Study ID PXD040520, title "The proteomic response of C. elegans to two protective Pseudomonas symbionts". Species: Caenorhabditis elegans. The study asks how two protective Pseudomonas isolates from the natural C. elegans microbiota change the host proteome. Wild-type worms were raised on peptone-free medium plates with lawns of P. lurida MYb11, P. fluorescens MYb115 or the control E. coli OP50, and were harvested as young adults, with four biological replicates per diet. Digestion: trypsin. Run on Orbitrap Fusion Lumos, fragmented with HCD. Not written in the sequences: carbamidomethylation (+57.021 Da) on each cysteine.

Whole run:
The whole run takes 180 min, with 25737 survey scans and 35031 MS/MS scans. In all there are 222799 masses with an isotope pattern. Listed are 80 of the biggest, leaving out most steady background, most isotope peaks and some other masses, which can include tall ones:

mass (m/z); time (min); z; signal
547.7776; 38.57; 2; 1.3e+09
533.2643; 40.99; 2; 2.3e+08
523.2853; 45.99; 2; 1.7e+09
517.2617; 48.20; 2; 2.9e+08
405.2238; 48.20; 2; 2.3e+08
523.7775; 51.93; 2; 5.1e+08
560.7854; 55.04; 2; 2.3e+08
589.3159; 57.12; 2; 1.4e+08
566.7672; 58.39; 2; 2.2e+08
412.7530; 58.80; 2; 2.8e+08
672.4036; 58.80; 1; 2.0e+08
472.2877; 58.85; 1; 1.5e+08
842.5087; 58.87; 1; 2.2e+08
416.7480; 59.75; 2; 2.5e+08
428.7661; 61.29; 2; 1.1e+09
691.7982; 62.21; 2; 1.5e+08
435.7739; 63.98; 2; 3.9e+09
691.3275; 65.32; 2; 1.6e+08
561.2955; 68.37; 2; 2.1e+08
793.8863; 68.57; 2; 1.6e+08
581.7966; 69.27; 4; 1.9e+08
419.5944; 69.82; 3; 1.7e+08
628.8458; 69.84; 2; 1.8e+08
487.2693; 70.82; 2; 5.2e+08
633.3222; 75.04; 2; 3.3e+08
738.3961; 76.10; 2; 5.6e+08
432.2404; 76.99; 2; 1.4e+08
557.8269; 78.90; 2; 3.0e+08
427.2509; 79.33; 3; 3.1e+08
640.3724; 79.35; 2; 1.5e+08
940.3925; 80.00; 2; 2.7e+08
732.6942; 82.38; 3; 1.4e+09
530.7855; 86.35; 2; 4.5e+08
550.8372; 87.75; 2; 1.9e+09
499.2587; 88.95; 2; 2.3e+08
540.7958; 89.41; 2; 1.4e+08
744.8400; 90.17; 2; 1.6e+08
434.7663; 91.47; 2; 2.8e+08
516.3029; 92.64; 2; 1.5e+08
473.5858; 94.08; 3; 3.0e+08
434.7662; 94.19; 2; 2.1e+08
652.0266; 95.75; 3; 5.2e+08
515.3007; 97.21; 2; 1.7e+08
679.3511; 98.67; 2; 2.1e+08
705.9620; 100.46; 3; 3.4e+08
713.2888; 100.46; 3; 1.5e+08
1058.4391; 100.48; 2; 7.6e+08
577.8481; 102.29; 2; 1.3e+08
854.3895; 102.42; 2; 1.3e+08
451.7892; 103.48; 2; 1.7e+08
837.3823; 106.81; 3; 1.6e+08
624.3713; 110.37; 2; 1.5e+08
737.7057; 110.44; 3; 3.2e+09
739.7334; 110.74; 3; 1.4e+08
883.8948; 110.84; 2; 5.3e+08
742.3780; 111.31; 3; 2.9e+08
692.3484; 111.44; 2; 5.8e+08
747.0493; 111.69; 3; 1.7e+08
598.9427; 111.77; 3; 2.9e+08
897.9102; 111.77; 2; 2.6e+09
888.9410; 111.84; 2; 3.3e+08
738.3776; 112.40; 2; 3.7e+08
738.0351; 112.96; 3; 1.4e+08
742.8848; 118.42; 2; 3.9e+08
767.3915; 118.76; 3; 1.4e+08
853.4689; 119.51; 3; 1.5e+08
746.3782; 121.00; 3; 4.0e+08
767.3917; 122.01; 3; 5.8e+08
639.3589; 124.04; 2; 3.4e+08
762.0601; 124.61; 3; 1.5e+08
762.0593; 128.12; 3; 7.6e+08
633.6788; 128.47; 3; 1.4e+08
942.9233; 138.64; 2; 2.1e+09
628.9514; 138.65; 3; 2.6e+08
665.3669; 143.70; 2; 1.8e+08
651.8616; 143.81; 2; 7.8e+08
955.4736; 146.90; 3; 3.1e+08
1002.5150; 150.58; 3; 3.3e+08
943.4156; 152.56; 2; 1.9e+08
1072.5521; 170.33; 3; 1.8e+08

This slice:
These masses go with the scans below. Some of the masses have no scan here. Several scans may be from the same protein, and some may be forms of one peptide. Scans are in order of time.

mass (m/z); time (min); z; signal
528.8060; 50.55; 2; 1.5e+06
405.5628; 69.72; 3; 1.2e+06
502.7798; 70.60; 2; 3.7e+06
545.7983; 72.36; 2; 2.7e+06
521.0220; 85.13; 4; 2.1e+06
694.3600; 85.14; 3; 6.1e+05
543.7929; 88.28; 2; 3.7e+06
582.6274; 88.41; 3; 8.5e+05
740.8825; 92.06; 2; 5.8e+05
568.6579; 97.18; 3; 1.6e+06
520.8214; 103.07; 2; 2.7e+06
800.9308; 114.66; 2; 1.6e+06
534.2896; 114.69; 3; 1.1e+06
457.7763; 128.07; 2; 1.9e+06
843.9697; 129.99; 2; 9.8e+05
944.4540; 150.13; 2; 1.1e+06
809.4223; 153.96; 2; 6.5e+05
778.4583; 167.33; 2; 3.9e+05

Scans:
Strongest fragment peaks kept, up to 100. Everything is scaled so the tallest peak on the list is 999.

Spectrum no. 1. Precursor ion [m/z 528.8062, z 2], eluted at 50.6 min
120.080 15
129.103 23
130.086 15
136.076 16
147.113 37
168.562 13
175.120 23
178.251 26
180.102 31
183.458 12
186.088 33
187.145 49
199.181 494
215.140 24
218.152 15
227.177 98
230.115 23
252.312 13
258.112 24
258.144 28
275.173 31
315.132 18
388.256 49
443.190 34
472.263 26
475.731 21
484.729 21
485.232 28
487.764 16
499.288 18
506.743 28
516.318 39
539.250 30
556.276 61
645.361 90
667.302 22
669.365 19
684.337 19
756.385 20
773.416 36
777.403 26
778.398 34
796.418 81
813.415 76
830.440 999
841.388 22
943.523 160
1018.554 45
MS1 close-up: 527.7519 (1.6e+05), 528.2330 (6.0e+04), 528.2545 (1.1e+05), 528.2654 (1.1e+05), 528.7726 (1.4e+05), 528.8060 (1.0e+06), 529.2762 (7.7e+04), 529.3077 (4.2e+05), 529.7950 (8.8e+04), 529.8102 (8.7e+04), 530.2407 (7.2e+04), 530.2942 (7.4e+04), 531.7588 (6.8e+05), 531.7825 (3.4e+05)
Matched peaks:
147.113 y1 +K
275.173 y2 +Q
388.256 y3 +L
516.318 y4 +Q
645.361 y5 +E
773.416 y6 +Q
830.440 y7 +G
943.523 y8 +I
472.263 y8 2+
227.177 b2 +II
669.365 b6
129.103 y1-H2O
130.086 y1-NH3
258.144 y2-NH3
499.288 y4-NH3
756.385 y6-NH3
813.415 y7-NH3
199.181 a2
186.088 internal GQ
230.115 internal QE-CO
258.112 internal QE
315.132 internal GQE
443.190 internal GQEQ
ID: IIGQEQLQK (prob. 0.99)
From: Nucleolar GTP-binding protein 2 (ngp-1, Q9XXN4)

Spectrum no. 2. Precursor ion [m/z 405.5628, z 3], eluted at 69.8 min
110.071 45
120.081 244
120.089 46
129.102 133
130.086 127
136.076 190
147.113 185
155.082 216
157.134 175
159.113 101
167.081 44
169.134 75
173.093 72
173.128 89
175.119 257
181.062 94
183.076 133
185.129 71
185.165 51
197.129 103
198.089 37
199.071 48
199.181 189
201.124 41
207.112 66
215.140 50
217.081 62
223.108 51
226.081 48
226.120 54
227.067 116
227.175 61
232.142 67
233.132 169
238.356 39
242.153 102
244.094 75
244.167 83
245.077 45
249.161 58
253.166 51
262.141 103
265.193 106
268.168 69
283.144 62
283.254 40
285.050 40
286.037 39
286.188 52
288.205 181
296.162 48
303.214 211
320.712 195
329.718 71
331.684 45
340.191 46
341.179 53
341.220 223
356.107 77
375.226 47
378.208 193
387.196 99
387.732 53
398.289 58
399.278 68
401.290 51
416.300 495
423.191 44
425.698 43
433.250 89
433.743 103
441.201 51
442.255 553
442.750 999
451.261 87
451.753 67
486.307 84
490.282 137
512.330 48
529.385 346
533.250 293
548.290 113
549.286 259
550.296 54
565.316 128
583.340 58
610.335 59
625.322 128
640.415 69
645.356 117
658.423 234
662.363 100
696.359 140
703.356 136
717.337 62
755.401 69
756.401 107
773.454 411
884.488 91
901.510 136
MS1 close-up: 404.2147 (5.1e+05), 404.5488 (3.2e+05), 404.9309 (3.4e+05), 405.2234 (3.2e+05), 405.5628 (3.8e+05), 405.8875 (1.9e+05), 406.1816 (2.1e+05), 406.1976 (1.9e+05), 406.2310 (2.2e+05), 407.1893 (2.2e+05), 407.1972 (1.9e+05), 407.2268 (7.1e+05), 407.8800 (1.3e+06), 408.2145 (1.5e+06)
Matched peaks:
147.113 y1 +K
303.214 y2 +R
416.300 y3 +L
529.385 y4 +I
265.193 y4 2+
658.423 y5 +E
329.718 y5 2+
773.454 y6 +D
901.510 y7 +Q
451.261 y7 2+
129.102 y1-H2O
130.086 y1-NH3
286.188 y2-NH3
398.289 y3-H2O
399.278 y3-NH3
640.415 y5-H2O
320.712 y5-H2O 2+
884.488 y7-NH3
442.255 y7-H2O 2+
442.750 y7-NH3 2+
183.076 b2-H2O
296.162 b3-H2O
173.093 a2
ID: EAIQDEILRK (prob. 0.99)
From: Piwi domain-containing protein (csr-1, H2KZD5)

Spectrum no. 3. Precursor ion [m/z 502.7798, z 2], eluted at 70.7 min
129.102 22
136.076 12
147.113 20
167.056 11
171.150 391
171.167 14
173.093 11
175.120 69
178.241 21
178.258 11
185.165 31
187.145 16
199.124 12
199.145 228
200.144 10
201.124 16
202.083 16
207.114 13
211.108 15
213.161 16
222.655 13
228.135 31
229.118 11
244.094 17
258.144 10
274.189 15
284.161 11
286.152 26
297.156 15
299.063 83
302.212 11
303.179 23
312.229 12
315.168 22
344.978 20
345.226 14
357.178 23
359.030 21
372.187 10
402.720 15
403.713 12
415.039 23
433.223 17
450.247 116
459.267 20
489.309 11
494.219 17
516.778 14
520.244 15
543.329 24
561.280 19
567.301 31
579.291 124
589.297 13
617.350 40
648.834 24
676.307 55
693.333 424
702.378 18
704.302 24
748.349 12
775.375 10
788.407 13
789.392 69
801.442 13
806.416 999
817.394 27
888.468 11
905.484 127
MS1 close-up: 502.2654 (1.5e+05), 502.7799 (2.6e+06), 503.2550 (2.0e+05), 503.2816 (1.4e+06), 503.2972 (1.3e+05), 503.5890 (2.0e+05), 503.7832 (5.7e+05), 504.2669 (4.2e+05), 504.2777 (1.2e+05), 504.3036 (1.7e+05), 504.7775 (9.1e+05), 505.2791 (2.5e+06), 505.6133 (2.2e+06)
Matched peaks:
175.120 y1 +R
303.179 y2 +Q
450.247 y3 +F
579.291 y4 +E
693.333 y5 +N
806.416 y6 +L
403.713 y6 2+
905.484 y7 +V
199.145 b2 +VV
312.229 b3 +L
702.378 b6 +NEF
286.152 y2-NH3
433.223 y3-NH3
561.280 y4-H2O
676.307 y5-NH3
788.407 y6-H2O
789.392 y6-NH3
888.468 y7-NH3
171.150 a2
185.165 internal VL-CO
213.161 internal VL
228.135 internal LN
244.094 internal NE
357.178 internal LNE
ID: VVLNEFQR (prob. 0.99)
From: Nucleolar GTP-binding protein 2 (ngp-1, Q9XXN4)

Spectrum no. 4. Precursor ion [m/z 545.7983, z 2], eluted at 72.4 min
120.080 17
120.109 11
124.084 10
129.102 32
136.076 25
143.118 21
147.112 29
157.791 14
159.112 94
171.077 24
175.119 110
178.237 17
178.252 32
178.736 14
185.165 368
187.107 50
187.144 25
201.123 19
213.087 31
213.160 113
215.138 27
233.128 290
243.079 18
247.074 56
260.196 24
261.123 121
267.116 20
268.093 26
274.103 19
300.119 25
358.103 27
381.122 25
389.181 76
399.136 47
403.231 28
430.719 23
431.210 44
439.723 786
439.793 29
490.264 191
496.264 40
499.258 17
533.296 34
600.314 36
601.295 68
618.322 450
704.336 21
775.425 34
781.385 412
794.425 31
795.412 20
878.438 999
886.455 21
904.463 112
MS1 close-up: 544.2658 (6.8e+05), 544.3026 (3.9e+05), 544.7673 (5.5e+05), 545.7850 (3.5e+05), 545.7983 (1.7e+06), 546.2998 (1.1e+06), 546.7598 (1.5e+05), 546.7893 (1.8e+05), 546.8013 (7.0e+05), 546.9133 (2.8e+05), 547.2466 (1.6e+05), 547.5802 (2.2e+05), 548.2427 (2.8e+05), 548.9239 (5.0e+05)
Matched peaks:
175.119 y1 +R
403.231 y3 +ID
490.264 y4 +S
618.322 y5 +Q
781.385 y6 +Y
878.438 y7 +P
439.723 y7 2+
496.264 y8 2+ +L
213.160 b2 +VL
600.314 y5-H2O
601.295 y5-NH3
430.719 y7-H2O 2+
431.210 y7-NH3 2+
185.165 a2
201.123 internal SI
233.128 internal PY-CO
261.123 internal PY
389.181 internal PYQ
136.076 imm(Y)
ID: VLPYQSIDR (prob. 0.99)
From: Piwi domain-containing protein (csr-1, H2KZD5)

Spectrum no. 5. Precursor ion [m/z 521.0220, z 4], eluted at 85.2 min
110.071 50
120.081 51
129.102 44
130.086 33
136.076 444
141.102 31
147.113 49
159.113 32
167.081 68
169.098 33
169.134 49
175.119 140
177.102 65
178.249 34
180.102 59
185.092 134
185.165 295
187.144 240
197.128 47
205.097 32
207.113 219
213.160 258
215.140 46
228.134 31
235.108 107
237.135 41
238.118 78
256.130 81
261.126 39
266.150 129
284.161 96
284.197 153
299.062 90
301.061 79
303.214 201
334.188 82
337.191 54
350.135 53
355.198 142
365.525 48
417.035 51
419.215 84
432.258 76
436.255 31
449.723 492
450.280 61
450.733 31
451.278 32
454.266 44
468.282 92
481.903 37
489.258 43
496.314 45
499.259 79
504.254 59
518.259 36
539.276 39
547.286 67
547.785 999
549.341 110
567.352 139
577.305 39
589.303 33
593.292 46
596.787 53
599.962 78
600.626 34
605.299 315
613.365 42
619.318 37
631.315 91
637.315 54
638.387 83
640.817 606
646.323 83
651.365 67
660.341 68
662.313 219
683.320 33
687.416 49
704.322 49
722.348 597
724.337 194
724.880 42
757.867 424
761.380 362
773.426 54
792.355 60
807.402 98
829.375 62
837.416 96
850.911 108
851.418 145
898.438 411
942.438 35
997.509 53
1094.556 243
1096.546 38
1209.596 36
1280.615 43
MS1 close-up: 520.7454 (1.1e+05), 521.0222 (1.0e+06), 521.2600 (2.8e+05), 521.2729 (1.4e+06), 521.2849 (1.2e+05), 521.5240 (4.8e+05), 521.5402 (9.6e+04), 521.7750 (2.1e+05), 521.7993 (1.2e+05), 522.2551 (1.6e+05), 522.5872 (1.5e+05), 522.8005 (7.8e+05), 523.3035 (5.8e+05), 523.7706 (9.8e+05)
Matched peaks:
175.119 y1 +R
303.214 y2 +K
432.258 y3 +E
547.286 y4 +D
662.313 y5 +D
761.380 y6 +V
898.438 y7 +H
449.723 y7 2+
997.509 y8 +V
499.259 y8 2+
1094.556 y9 +P
547.785 y9 2+
365.525 y9 3+
1209.596 y10 +D
605.299 y10 2+
1280.615 y11 +A
640.817 y11 2+
722.348 y12 2+ +Y
481.903 y12 3+
757.867 y13 2+ +A
807.402 y14 2+ +V
850.911 y15 2+ +S
599.962 y16 3+ +P
213.160 b2 +VL
284.197 b3 +A
468.282 b5 +PS
567.352 b6 +V
638.387 b7 +A
539.276 y9-NH3 2+
596.787 y10-NH3 2+
549.341 b6-H2O
185.165 a2
141.102 internal AP-CO
167.081 internal PS-H2O
169.098 internal AP
169.134 internal PV-CO
185.092 internal PS
197.128 internal PV
207.113 internal AY-CO
235.108 internal AY
237.135 internal VH
238.118 internal APS-H2O
256.130 internal APS
266.150 internal PSV-H2O
284.161 internal PSV
334.188 internal PVH
350.135 internal YAD
355.198 internal APSV
518.259 internal PSVAY
589.303 internal PSVAYA
110.071 imm(H)
136.076 imm(Y)
851.418 y15 2+ 13C
ID: VLAPSVAYADPVHVDDEKR (prob. 0.99)
From: Piwi domain-containing protein (csr-1, H2KZD5)

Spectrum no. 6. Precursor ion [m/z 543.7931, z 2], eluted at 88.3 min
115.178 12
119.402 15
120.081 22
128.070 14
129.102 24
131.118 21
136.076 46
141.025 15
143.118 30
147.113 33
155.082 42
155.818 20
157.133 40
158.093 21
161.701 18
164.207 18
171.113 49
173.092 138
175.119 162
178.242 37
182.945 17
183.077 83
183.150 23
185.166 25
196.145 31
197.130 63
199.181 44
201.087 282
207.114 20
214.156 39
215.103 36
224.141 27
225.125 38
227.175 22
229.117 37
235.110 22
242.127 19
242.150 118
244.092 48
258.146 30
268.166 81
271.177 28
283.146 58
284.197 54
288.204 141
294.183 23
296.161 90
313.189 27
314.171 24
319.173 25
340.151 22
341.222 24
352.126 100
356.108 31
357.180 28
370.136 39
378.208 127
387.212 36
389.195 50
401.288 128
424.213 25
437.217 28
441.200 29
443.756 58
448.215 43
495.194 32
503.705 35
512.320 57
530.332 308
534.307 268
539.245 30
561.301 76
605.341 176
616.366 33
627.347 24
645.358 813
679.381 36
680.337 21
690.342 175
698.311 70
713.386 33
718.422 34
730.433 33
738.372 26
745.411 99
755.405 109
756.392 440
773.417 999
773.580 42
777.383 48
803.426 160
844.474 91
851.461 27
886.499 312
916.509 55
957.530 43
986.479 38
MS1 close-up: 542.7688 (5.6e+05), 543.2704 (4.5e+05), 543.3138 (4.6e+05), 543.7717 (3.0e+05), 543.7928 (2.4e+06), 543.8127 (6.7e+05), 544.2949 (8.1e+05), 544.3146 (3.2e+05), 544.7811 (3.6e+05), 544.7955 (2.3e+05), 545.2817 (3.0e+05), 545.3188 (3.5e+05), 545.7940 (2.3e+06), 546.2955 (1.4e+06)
Relative to scan 2, this peptide measures about 128.09 Da lighter. Moved by the same mass: scan 2's y2 to 175.119 (y1 here), y3 to 288.204 (y2 here), y4 to 401.288 (y3 here), y5 to 530.332 (y4 here), y6 to 645.358 (y5 here).
Matched peaks:
175.119 y1 +R
288.204 y2 +L
401.288 y3 +I
530.332 y4 +E
645.358 y5 +D
773.417 y6 +Q
387.212 y6 2+
886.499 y7 +I
443.756 y7 2+
957.530 y8 +A
201.087 b2 +EA
314.171 b3 +I
158.093 y1-NH3
271.177 y2-NH3
512.320 y4-H2O
627.347 y5-H2O
755.405 y6-H2O
756.392 y6-NH3
378.208 y6-H2O 2+
183.077 b2-H2O
296.161 b3-H2O
539.245 b5-H2O
173.092 a2
199.181 internal IL-CO
214.156 internal IQ-CO
227.175 internal IL
242.150 internal IQ
244.092 internal QD
313.189 internal AIQ
357.180 internal IQD
ID: EAIQDEILR (prob. 0.99)
From: Piwi domain-containing protein (csr-1, H2KZD5)

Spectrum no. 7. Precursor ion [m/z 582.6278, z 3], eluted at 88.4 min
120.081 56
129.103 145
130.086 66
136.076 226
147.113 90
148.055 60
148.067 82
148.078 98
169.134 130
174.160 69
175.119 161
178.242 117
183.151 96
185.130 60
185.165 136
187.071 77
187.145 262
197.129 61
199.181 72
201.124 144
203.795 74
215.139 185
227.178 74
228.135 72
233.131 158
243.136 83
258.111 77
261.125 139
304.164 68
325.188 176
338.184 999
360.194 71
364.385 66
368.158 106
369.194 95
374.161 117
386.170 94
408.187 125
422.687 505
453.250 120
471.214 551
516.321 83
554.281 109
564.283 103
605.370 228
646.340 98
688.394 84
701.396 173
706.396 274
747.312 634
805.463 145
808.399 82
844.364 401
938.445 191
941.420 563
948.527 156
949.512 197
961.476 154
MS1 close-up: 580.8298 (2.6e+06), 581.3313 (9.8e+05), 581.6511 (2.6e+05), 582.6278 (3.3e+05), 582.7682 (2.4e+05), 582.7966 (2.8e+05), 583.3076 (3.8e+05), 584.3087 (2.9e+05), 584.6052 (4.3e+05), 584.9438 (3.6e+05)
Matched peaks:
175.119 y1 +R
304.164 y2 +E
747.312 y6
374.161 y6 2+
844.364 y7 +P
422.687 y7 2+
941.420 y8 +P
471.214 y8 2+
706.396 b6
805.463 b7 +V
688.394 b6-H2O
120.081 imm(F)
136.076 imm(Y)
ID: GKLPYFVPPPGCEER (prob. 0.90)
From: Nucleolar GTP-binding protein 2 (ngp-1, Q9XXN4)

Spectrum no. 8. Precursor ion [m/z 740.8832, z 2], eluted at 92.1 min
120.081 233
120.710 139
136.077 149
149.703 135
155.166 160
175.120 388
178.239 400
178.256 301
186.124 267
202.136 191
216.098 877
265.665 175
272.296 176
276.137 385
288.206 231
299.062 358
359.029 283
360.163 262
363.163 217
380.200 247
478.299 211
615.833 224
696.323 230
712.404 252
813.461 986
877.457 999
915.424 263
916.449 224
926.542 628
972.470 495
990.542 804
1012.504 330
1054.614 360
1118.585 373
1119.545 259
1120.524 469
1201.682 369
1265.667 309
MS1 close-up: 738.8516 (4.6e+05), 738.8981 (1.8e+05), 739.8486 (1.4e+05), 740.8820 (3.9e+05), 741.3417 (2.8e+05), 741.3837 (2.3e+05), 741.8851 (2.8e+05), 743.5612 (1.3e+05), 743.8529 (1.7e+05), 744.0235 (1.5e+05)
Matched peaks:
175.120 y1 +R
288.206 y2 +L
877.457 y7
990.542 y8 +I
1118.585 y9 +Q
1265.667 y10 +F
216.098 b2 +TN
363.163 b3 +F
380.200 y6-NH3 2+
813.461 y7-CH4SO
926.542 y8-CH4SO
916.449 b8-CH4SO
120.081 imm(F)
ID: TNFQITM[+15.9949]QNVLR (prob. 0.99)
From: SAP domain-containing protein (acin-1, P91156)

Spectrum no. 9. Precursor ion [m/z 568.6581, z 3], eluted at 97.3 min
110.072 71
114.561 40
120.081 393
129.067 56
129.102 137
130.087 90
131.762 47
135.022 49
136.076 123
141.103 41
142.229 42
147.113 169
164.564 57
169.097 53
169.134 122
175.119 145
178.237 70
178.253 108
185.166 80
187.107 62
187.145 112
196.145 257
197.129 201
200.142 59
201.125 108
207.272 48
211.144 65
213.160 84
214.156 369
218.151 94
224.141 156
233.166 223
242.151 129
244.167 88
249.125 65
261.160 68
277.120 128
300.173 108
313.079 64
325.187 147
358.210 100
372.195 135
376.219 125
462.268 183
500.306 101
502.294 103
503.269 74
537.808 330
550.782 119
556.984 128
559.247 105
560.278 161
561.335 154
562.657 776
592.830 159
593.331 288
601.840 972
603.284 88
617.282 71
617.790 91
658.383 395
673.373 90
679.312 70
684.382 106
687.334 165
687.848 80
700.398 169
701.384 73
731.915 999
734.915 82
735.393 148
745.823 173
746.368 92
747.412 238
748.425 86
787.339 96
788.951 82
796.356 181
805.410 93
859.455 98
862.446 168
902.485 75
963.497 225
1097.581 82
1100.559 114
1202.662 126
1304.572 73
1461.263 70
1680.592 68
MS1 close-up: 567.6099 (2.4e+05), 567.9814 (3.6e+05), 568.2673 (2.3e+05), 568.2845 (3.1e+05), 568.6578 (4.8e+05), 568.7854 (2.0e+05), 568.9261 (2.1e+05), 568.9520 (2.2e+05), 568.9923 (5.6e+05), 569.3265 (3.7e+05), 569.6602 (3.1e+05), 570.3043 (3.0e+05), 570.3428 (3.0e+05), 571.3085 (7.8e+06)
Matched peaks:
147.113 y1 +K
218.151 y2 +A
376.219 y4 +GT
700.398 y7 +PVQ
537.808 y10 2+ +AFR
1202.662 y11 +Q
601.840 y11 2+
658.383 y12 2+ +I
731.915 y13 2+ +F
242.151 b2 +QI
502.294 b4 +FI
129.102 y1-H2O
130.087 y1-NH3
200.142 y2-H2O
201.125 y2-NH3
358.210 y4-H2O
592.830 y11-H2O 2+
593.331 y11-NH3 2+
224.141 b2-H2O
372.195 b3-NH3
684.382 b6-NH3
734.915 b13-H2O 2+
735.393 b13-NH3 2+
214.156 a2
562.657 precursor-H2O 3+
169.134 internal PV-CO
197.129 internal PV
233.166 internal IF-CO
261.160 internal IF
325.187 internal PVQ
120.081 imm(F)
ID: QIFIQAFRPVQGTAK (prob. 0.99)
From: Piwi domain-containing protein (csr-1, H2KZD5)

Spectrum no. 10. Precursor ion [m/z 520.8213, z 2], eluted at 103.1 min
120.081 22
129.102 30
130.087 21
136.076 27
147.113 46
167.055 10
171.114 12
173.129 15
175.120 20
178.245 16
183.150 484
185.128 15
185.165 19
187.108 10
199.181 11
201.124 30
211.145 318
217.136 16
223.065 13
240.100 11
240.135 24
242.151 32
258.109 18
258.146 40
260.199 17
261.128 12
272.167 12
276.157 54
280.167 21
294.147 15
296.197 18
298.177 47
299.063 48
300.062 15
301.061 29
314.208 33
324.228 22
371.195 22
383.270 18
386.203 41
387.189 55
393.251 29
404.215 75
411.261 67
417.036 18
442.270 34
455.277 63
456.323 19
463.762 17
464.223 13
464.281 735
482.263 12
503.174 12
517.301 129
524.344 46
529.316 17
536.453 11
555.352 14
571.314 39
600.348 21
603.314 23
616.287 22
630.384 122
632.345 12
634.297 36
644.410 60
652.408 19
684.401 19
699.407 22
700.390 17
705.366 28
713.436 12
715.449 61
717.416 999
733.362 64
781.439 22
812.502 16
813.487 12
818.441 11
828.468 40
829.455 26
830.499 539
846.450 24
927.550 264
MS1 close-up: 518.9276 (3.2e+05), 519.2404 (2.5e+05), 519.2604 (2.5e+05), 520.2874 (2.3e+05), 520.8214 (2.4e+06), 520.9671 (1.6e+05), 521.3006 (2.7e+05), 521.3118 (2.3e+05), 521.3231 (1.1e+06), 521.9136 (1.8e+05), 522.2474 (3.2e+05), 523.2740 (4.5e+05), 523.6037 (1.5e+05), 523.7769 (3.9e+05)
Matched peaks:
147.113 y1 +K
276.157 y2 +E
404.215 y3 +Q
517.301 y4 +L
630.384 y5 +L
717.416 y6 +S
830.499 y7 +I
927.550 y8 +P
464.281 y8 2+
211.145 b2 +LP
324.228 b3 +I
411.261 b4 +S
524.344 b5 +L
129.102 y1-H2O
130.087 y1-NH3
258.146 y2-H2O
386.203 y3-H2O
387.189 y3-NH3
699.407 y6-H2O
700.390 y6-NH3
455.277 y8-H2O 2+
393.251 b4-H2O
183.150 a2
173.129 internal IS-CO
201.124 internal IS
240.100 internal QE-H2O
242.151 internal LQ
258.109 internal QE
280.167 internal PIS-H2O
296.197 internal ISL-H2O
298.177 internal PIS
314.208 internal ISL
371.195 internal LQE
442.270 internal SLLQ
652.408 internal PISLLQ
ID: LPISLLQEK (prob. 0.99)
From: Nucleolar GTP-binding protein 2 (ngp-1, Q9XXN4)

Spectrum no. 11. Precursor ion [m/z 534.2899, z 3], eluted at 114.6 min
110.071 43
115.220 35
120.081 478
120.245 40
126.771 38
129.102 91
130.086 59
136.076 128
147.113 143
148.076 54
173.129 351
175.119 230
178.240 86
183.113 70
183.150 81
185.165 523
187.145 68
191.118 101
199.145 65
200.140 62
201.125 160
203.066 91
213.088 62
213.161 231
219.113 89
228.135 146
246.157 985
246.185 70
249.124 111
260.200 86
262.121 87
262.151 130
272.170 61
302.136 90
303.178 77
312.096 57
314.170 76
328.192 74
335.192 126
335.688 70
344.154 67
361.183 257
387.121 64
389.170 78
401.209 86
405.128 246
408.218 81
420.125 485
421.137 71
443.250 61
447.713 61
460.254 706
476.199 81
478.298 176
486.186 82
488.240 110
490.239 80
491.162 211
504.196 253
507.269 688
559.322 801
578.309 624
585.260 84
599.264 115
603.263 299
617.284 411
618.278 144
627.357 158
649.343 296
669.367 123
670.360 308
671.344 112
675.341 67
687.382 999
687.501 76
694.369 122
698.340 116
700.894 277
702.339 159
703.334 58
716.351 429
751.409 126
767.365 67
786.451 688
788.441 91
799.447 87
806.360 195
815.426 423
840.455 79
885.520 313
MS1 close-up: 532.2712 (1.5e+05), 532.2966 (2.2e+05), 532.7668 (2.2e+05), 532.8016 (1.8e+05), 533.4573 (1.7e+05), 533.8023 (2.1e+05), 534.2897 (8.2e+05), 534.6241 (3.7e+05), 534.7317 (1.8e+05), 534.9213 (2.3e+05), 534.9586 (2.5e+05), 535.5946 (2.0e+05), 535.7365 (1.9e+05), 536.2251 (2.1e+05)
Matched peaks:
175.119 y1 +R
246.157 y2 +A
361.183 y3 +D
460.254 y4 +V
559.322 y5 +V
687.382 y6 +Q
786.451 y7 +V
885.520 y8 +V
213.161 b2 +VI
328.192 b3 +D
617.284 b6 +SSD
716.351 b7 +V
815.426 b8 +V
344.154 y3-NH3
669.367 y6-H2O
670.360 y6-NH3
335.192 y6-H2O 2+
698.340 b7-H2O
185.165 a2
199.145 internal VV
200.140 internal VQ-CO
203.066 internal DS
228.135 internal VQ
302.136 internal SDV
389.170 internal SSDV
401.209 internal SDVV
405.128 internal DSSD
ID: VIDSSDVVVQVVDAR (prob. 0.99)
From: Nucleolar GTP-binding protein 2 (ngp-1, Q9XXN4)

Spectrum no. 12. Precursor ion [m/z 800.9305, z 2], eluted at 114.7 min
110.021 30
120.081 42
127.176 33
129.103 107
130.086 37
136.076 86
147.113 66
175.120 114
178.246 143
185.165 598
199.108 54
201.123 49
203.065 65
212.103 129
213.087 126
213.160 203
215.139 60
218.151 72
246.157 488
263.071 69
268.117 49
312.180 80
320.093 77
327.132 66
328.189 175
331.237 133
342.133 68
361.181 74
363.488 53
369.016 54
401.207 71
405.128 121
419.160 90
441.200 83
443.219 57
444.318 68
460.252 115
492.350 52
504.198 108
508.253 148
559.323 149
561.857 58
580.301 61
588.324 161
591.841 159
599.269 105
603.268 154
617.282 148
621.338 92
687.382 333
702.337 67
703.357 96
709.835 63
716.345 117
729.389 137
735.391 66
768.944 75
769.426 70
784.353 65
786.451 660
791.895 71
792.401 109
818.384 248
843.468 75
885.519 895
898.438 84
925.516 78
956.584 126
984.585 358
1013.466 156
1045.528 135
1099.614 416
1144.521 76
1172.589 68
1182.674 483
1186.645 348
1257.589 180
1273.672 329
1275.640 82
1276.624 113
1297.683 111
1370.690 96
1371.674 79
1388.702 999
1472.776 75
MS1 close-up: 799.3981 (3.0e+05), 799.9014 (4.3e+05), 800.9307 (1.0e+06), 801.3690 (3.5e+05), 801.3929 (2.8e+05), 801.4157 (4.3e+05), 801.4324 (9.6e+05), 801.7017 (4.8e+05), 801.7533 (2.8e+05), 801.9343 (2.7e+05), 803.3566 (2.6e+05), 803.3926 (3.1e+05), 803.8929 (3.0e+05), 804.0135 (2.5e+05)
The same neutral mass as scan 11, in a different charge state and at about the same time. Recurring here: that scan's y1, y2, y3, y4, y5, y6, y7 and y8.
Matched peaks:
175.120 y1 +R
246.157 y2 +A
361.181 y3 +D
460.252 y4 +V
559.323 y5 +V
687.382 y6 +Q
786.451 y7 +V
885.519 y8 +V
984.585 y9 +V
1099.614 y10 +D
1186.645 y11 +S
1273.672 y12 +S
1388.702 y13 +D
213.160 b2 +VI
328.189 b3 +D
617.282 b6 +SSD
716.345 b7 +V
769.426 y7-NH3
1370.690 y13-H2O
1371.674 y13-NH3
599.269 b6-H2O
185.165 a2
203.065 internal DS
401.207 internal SDVV
405.128 internal DSSD
ID: VIDSSDVVVQVVDAR (prob. 0.99)
From: Nucleolar GTP-binding protein 2 (ngp-1, Q9XXN4)

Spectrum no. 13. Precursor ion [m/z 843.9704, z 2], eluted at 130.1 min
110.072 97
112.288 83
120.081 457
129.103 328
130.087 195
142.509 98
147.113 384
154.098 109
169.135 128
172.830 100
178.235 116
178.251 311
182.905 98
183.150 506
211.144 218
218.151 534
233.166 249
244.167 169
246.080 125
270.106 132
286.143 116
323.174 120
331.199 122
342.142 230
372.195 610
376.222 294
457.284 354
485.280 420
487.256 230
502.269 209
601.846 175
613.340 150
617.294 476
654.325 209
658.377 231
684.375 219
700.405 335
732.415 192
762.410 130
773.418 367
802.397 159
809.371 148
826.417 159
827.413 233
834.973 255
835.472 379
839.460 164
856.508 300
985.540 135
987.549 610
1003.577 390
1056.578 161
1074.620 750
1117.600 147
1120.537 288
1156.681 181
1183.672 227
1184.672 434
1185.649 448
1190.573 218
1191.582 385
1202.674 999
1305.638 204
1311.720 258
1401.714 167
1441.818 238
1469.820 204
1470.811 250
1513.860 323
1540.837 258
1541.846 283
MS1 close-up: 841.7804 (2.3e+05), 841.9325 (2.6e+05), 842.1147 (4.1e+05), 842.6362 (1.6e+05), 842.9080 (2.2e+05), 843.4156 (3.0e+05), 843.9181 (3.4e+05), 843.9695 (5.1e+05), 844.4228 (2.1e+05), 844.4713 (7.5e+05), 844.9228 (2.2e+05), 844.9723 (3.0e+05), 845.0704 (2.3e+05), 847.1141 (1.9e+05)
Compared with scan 9, this peptide measures about 17.03 Da lighter. The peaks in common include that scan's y1, y2, y4, y7, y11, y11 2+ and y12 2+. Shifted by that mass: scan 9's b4 to 485.280.
Matched peaks:
147.113 y1 +K
218.151 y2 +A
376.222 y4 +GT
700.405 y7 +PVQ
856.508 y8 +R
1003.577 y9 +F
1074.620 y10 +A
1202.674 y11 +Q
601.846 y11 2+
658.377 y12 2+ +I
372.195 b3 +[-17.0265]-QIF
485.280 b4 +I
613.340 b5 +Q
684.375 b6 +A
987.549 b8 +FR
1183.672 b10 +PV
1311.720 b11 +Q
1540.837 b14 +GTA
129.103 y1-H2O
130.087 y1-NH3
487.256 y5-NH3
1184.672 y11-H2O
1185.649 y11-NH3
762.410 b14-NH3 2+
457.284 a4
834.973 precursor-H2O 2+
120.081 imm(F)
835.472 precursor-H2O 2+ 13C
1541.846 b14 13C
ID: [-17.0265]-QIFIQAFRPVQGTAK (prob. 0.99)
From: Piwi domain-containing protein (csr-1, H2KZD5)
Likely co-fragmented peptide: LGDPIAGNFFLAQHEG [z=2] - b3 286.143, y3 342.142, y6 654.325, y11 1190.573

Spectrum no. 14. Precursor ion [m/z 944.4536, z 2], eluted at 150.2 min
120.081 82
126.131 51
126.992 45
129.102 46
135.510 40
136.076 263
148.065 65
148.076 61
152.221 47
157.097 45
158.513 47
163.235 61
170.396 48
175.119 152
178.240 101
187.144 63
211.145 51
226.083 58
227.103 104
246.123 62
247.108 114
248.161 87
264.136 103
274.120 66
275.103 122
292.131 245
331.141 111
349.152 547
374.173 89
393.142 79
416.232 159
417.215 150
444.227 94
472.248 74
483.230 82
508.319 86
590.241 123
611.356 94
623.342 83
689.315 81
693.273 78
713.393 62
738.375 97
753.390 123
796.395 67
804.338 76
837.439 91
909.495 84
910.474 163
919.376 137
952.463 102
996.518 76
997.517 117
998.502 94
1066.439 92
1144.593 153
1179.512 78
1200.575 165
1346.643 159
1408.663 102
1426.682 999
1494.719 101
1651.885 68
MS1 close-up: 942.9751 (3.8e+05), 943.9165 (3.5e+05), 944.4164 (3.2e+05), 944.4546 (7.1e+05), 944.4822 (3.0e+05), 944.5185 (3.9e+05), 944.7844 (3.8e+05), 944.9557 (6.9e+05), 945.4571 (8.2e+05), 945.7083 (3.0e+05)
Matched peaks:
248.161 y2 +TK
508.319 y4 +FL
623.342 y5 +D
738.375 y6 +D
837.439 y7 +V
952.463 y8 +D
1200.575 y10 +FT
1426.682 y12 +PE
292.131 b2 +QY
349.152 b3 +G
129.102 y1-H2O
1408.663 y12-H2O
274.120 b2-H2O
275.103 b2-NH3
331.141 b3-H2O
444.227 b4-H2O
264.136 a2
211.145 internal IP
227.103 internal PE
374.173 internal PEF
689.315 internal PEFTDV
120.081 imm(F)
136.076 imm(Y)
ID: QYGIPEFTDVDDFLTK (prob. 0.99)
From: Nucleolar GTP-binding protein 2 (ngp-1, Q9XXN4)

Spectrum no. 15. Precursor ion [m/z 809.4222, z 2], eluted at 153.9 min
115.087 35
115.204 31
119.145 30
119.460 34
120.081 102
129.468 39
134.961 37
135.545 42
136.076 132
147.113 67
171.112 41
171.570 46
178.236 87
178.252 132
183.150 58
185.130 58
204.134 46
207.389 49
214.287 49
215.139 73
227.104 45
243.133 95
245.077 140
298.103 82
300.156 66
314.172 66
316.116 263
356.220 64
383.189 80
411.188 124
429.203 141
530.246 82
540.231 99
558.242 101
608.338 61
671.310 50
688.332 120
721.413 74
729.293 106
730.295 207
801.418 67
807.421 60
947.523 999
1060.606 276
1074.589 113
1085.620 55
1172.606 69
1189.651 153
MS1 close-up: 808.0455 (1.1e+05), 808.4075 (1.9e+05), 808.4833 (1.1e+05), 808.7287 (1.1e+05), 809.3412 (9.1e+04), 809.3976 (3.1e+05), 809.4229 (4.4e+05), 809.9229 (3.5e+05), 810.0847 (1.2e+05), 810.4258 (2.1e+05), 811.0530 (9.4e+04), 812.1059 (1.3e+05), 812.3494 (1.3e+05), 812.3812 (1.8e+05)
Matched peaks:
147.113 y1 +K
608.338 y5
947.523 y8 +PEL
1060.606 y9 +I
1189.651 y10 +E
245.077 b2 +ED
316.116 b3 +A
429.203 b4 +L
558.242 b5 +E
298.103 b3-H2O
411.188 b4-H2O
540.231 b5-H2O
530.246 a5
185.130 internal AL
215.139 internal LE-CO
227.104 internal PE
243.133 internal LE
300.156 internal DAL
314.172 internal ALE
356.220 internal LEI
688.332 internal PELSNF
120.081 imm(F)
ID: EDALEIPELSNFLK (prob. 0.99)
From: Piwi domain-containing protein (csr-1, H2KZD5)

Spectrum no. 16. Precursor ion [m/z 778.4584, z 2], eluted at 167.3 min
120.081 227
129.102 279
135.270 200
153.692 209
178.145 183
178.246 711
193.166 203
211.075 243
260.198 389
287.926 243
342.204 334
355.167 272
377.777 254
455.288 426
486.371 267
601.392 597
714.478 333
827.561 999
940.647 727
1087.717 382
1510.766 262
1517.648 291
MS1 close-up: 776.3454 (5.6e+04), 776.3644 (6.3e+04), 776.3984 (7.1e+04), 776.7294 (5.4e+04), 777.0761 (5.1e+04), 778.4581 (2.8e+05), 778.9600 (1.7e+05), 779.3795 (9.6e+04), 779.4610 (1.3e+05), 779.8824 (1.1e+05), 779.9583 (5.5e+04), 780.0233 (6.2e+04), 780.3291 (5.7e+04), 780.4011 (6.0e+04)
Matched peaks:
260.198 y2 +LK
486.371 y4 +IL
601.392 y5 +D
714.478 y6 +L
827.561 y7 +L
940.647 y8 +I
1087.717 y9 +F
355.167 b3 +[-17.0265]-QKD
129.102 y1-H2O
342.204 internal LLD
455.288 internal ILLD
120.081 imm(F)
ID: [-17.0265]-QKDNFILLDILLK (prob. 0.99)
From: Piwi domain-containing protein (csr-1, H2KZD5)

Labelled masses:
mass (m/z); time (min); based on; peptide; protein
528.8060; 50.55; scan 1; IIGQEQLQK; ngp-1
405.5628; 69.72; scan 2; EAIQDEILRK; csr-1
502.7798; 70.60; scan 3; VVLNEFQR; ngp-1
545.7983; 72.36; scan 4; VLPYQSIDR; csr-1
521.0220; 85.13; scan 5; VLAPSVAYADPVHVDDEKR; csr-1
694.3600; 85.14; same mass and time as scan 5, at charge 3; VLAPSVAYADPVHVDDEKR; csr-1
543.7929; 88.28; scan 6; EAIQDEILR; csr-1
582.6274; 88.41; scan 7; GKLPYFVPPPGCEER; ngp-1
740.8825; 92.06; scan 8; TNFQITM[+15.9949]QNVLR; acin-1
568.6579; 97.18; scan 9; QIFIQAFRPVQGTAK; csr-1
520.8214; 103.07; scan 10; LPISLLQEK; ngp-1
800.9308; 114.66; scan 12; VIDSSDVVVQVVDAR; ngp-1
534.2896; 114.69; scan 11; VIDSSDVVVQVVDAR; ngp-1
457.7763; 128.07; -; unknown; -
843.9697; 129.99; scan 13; [-17.0265]-QIFIQAFRPVQGTAK; csr-1
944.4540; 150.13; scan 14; QYGIPEFTDVDDFLTK; ngp-1
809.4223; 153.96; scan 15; EDALEIPELSNFLK; csr-1
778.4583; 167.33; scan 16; [-17.0265]-QKDNFILLDILLK; csr-1

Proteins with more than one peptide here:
- Scans 1, 3, 7, 10, 11, 12 and 14: 6 peptides of Nucleolar GTP-binding protein 2 (ngp-1, Q9XXN4). These scans cover residues 104-112, 134-142, 228-242, 424-439 and 461-483 of its 651 residues.
- Scans 2, 4, 5, 6, 9, 13, 15 and 16: 7 peptides of Piwi domain-containing protein (csr-1, H2KZD5). These scans cover residues 221-233, 270-283, 496-504, 563-581, 811-820 and 925-939 of its 1030 residues.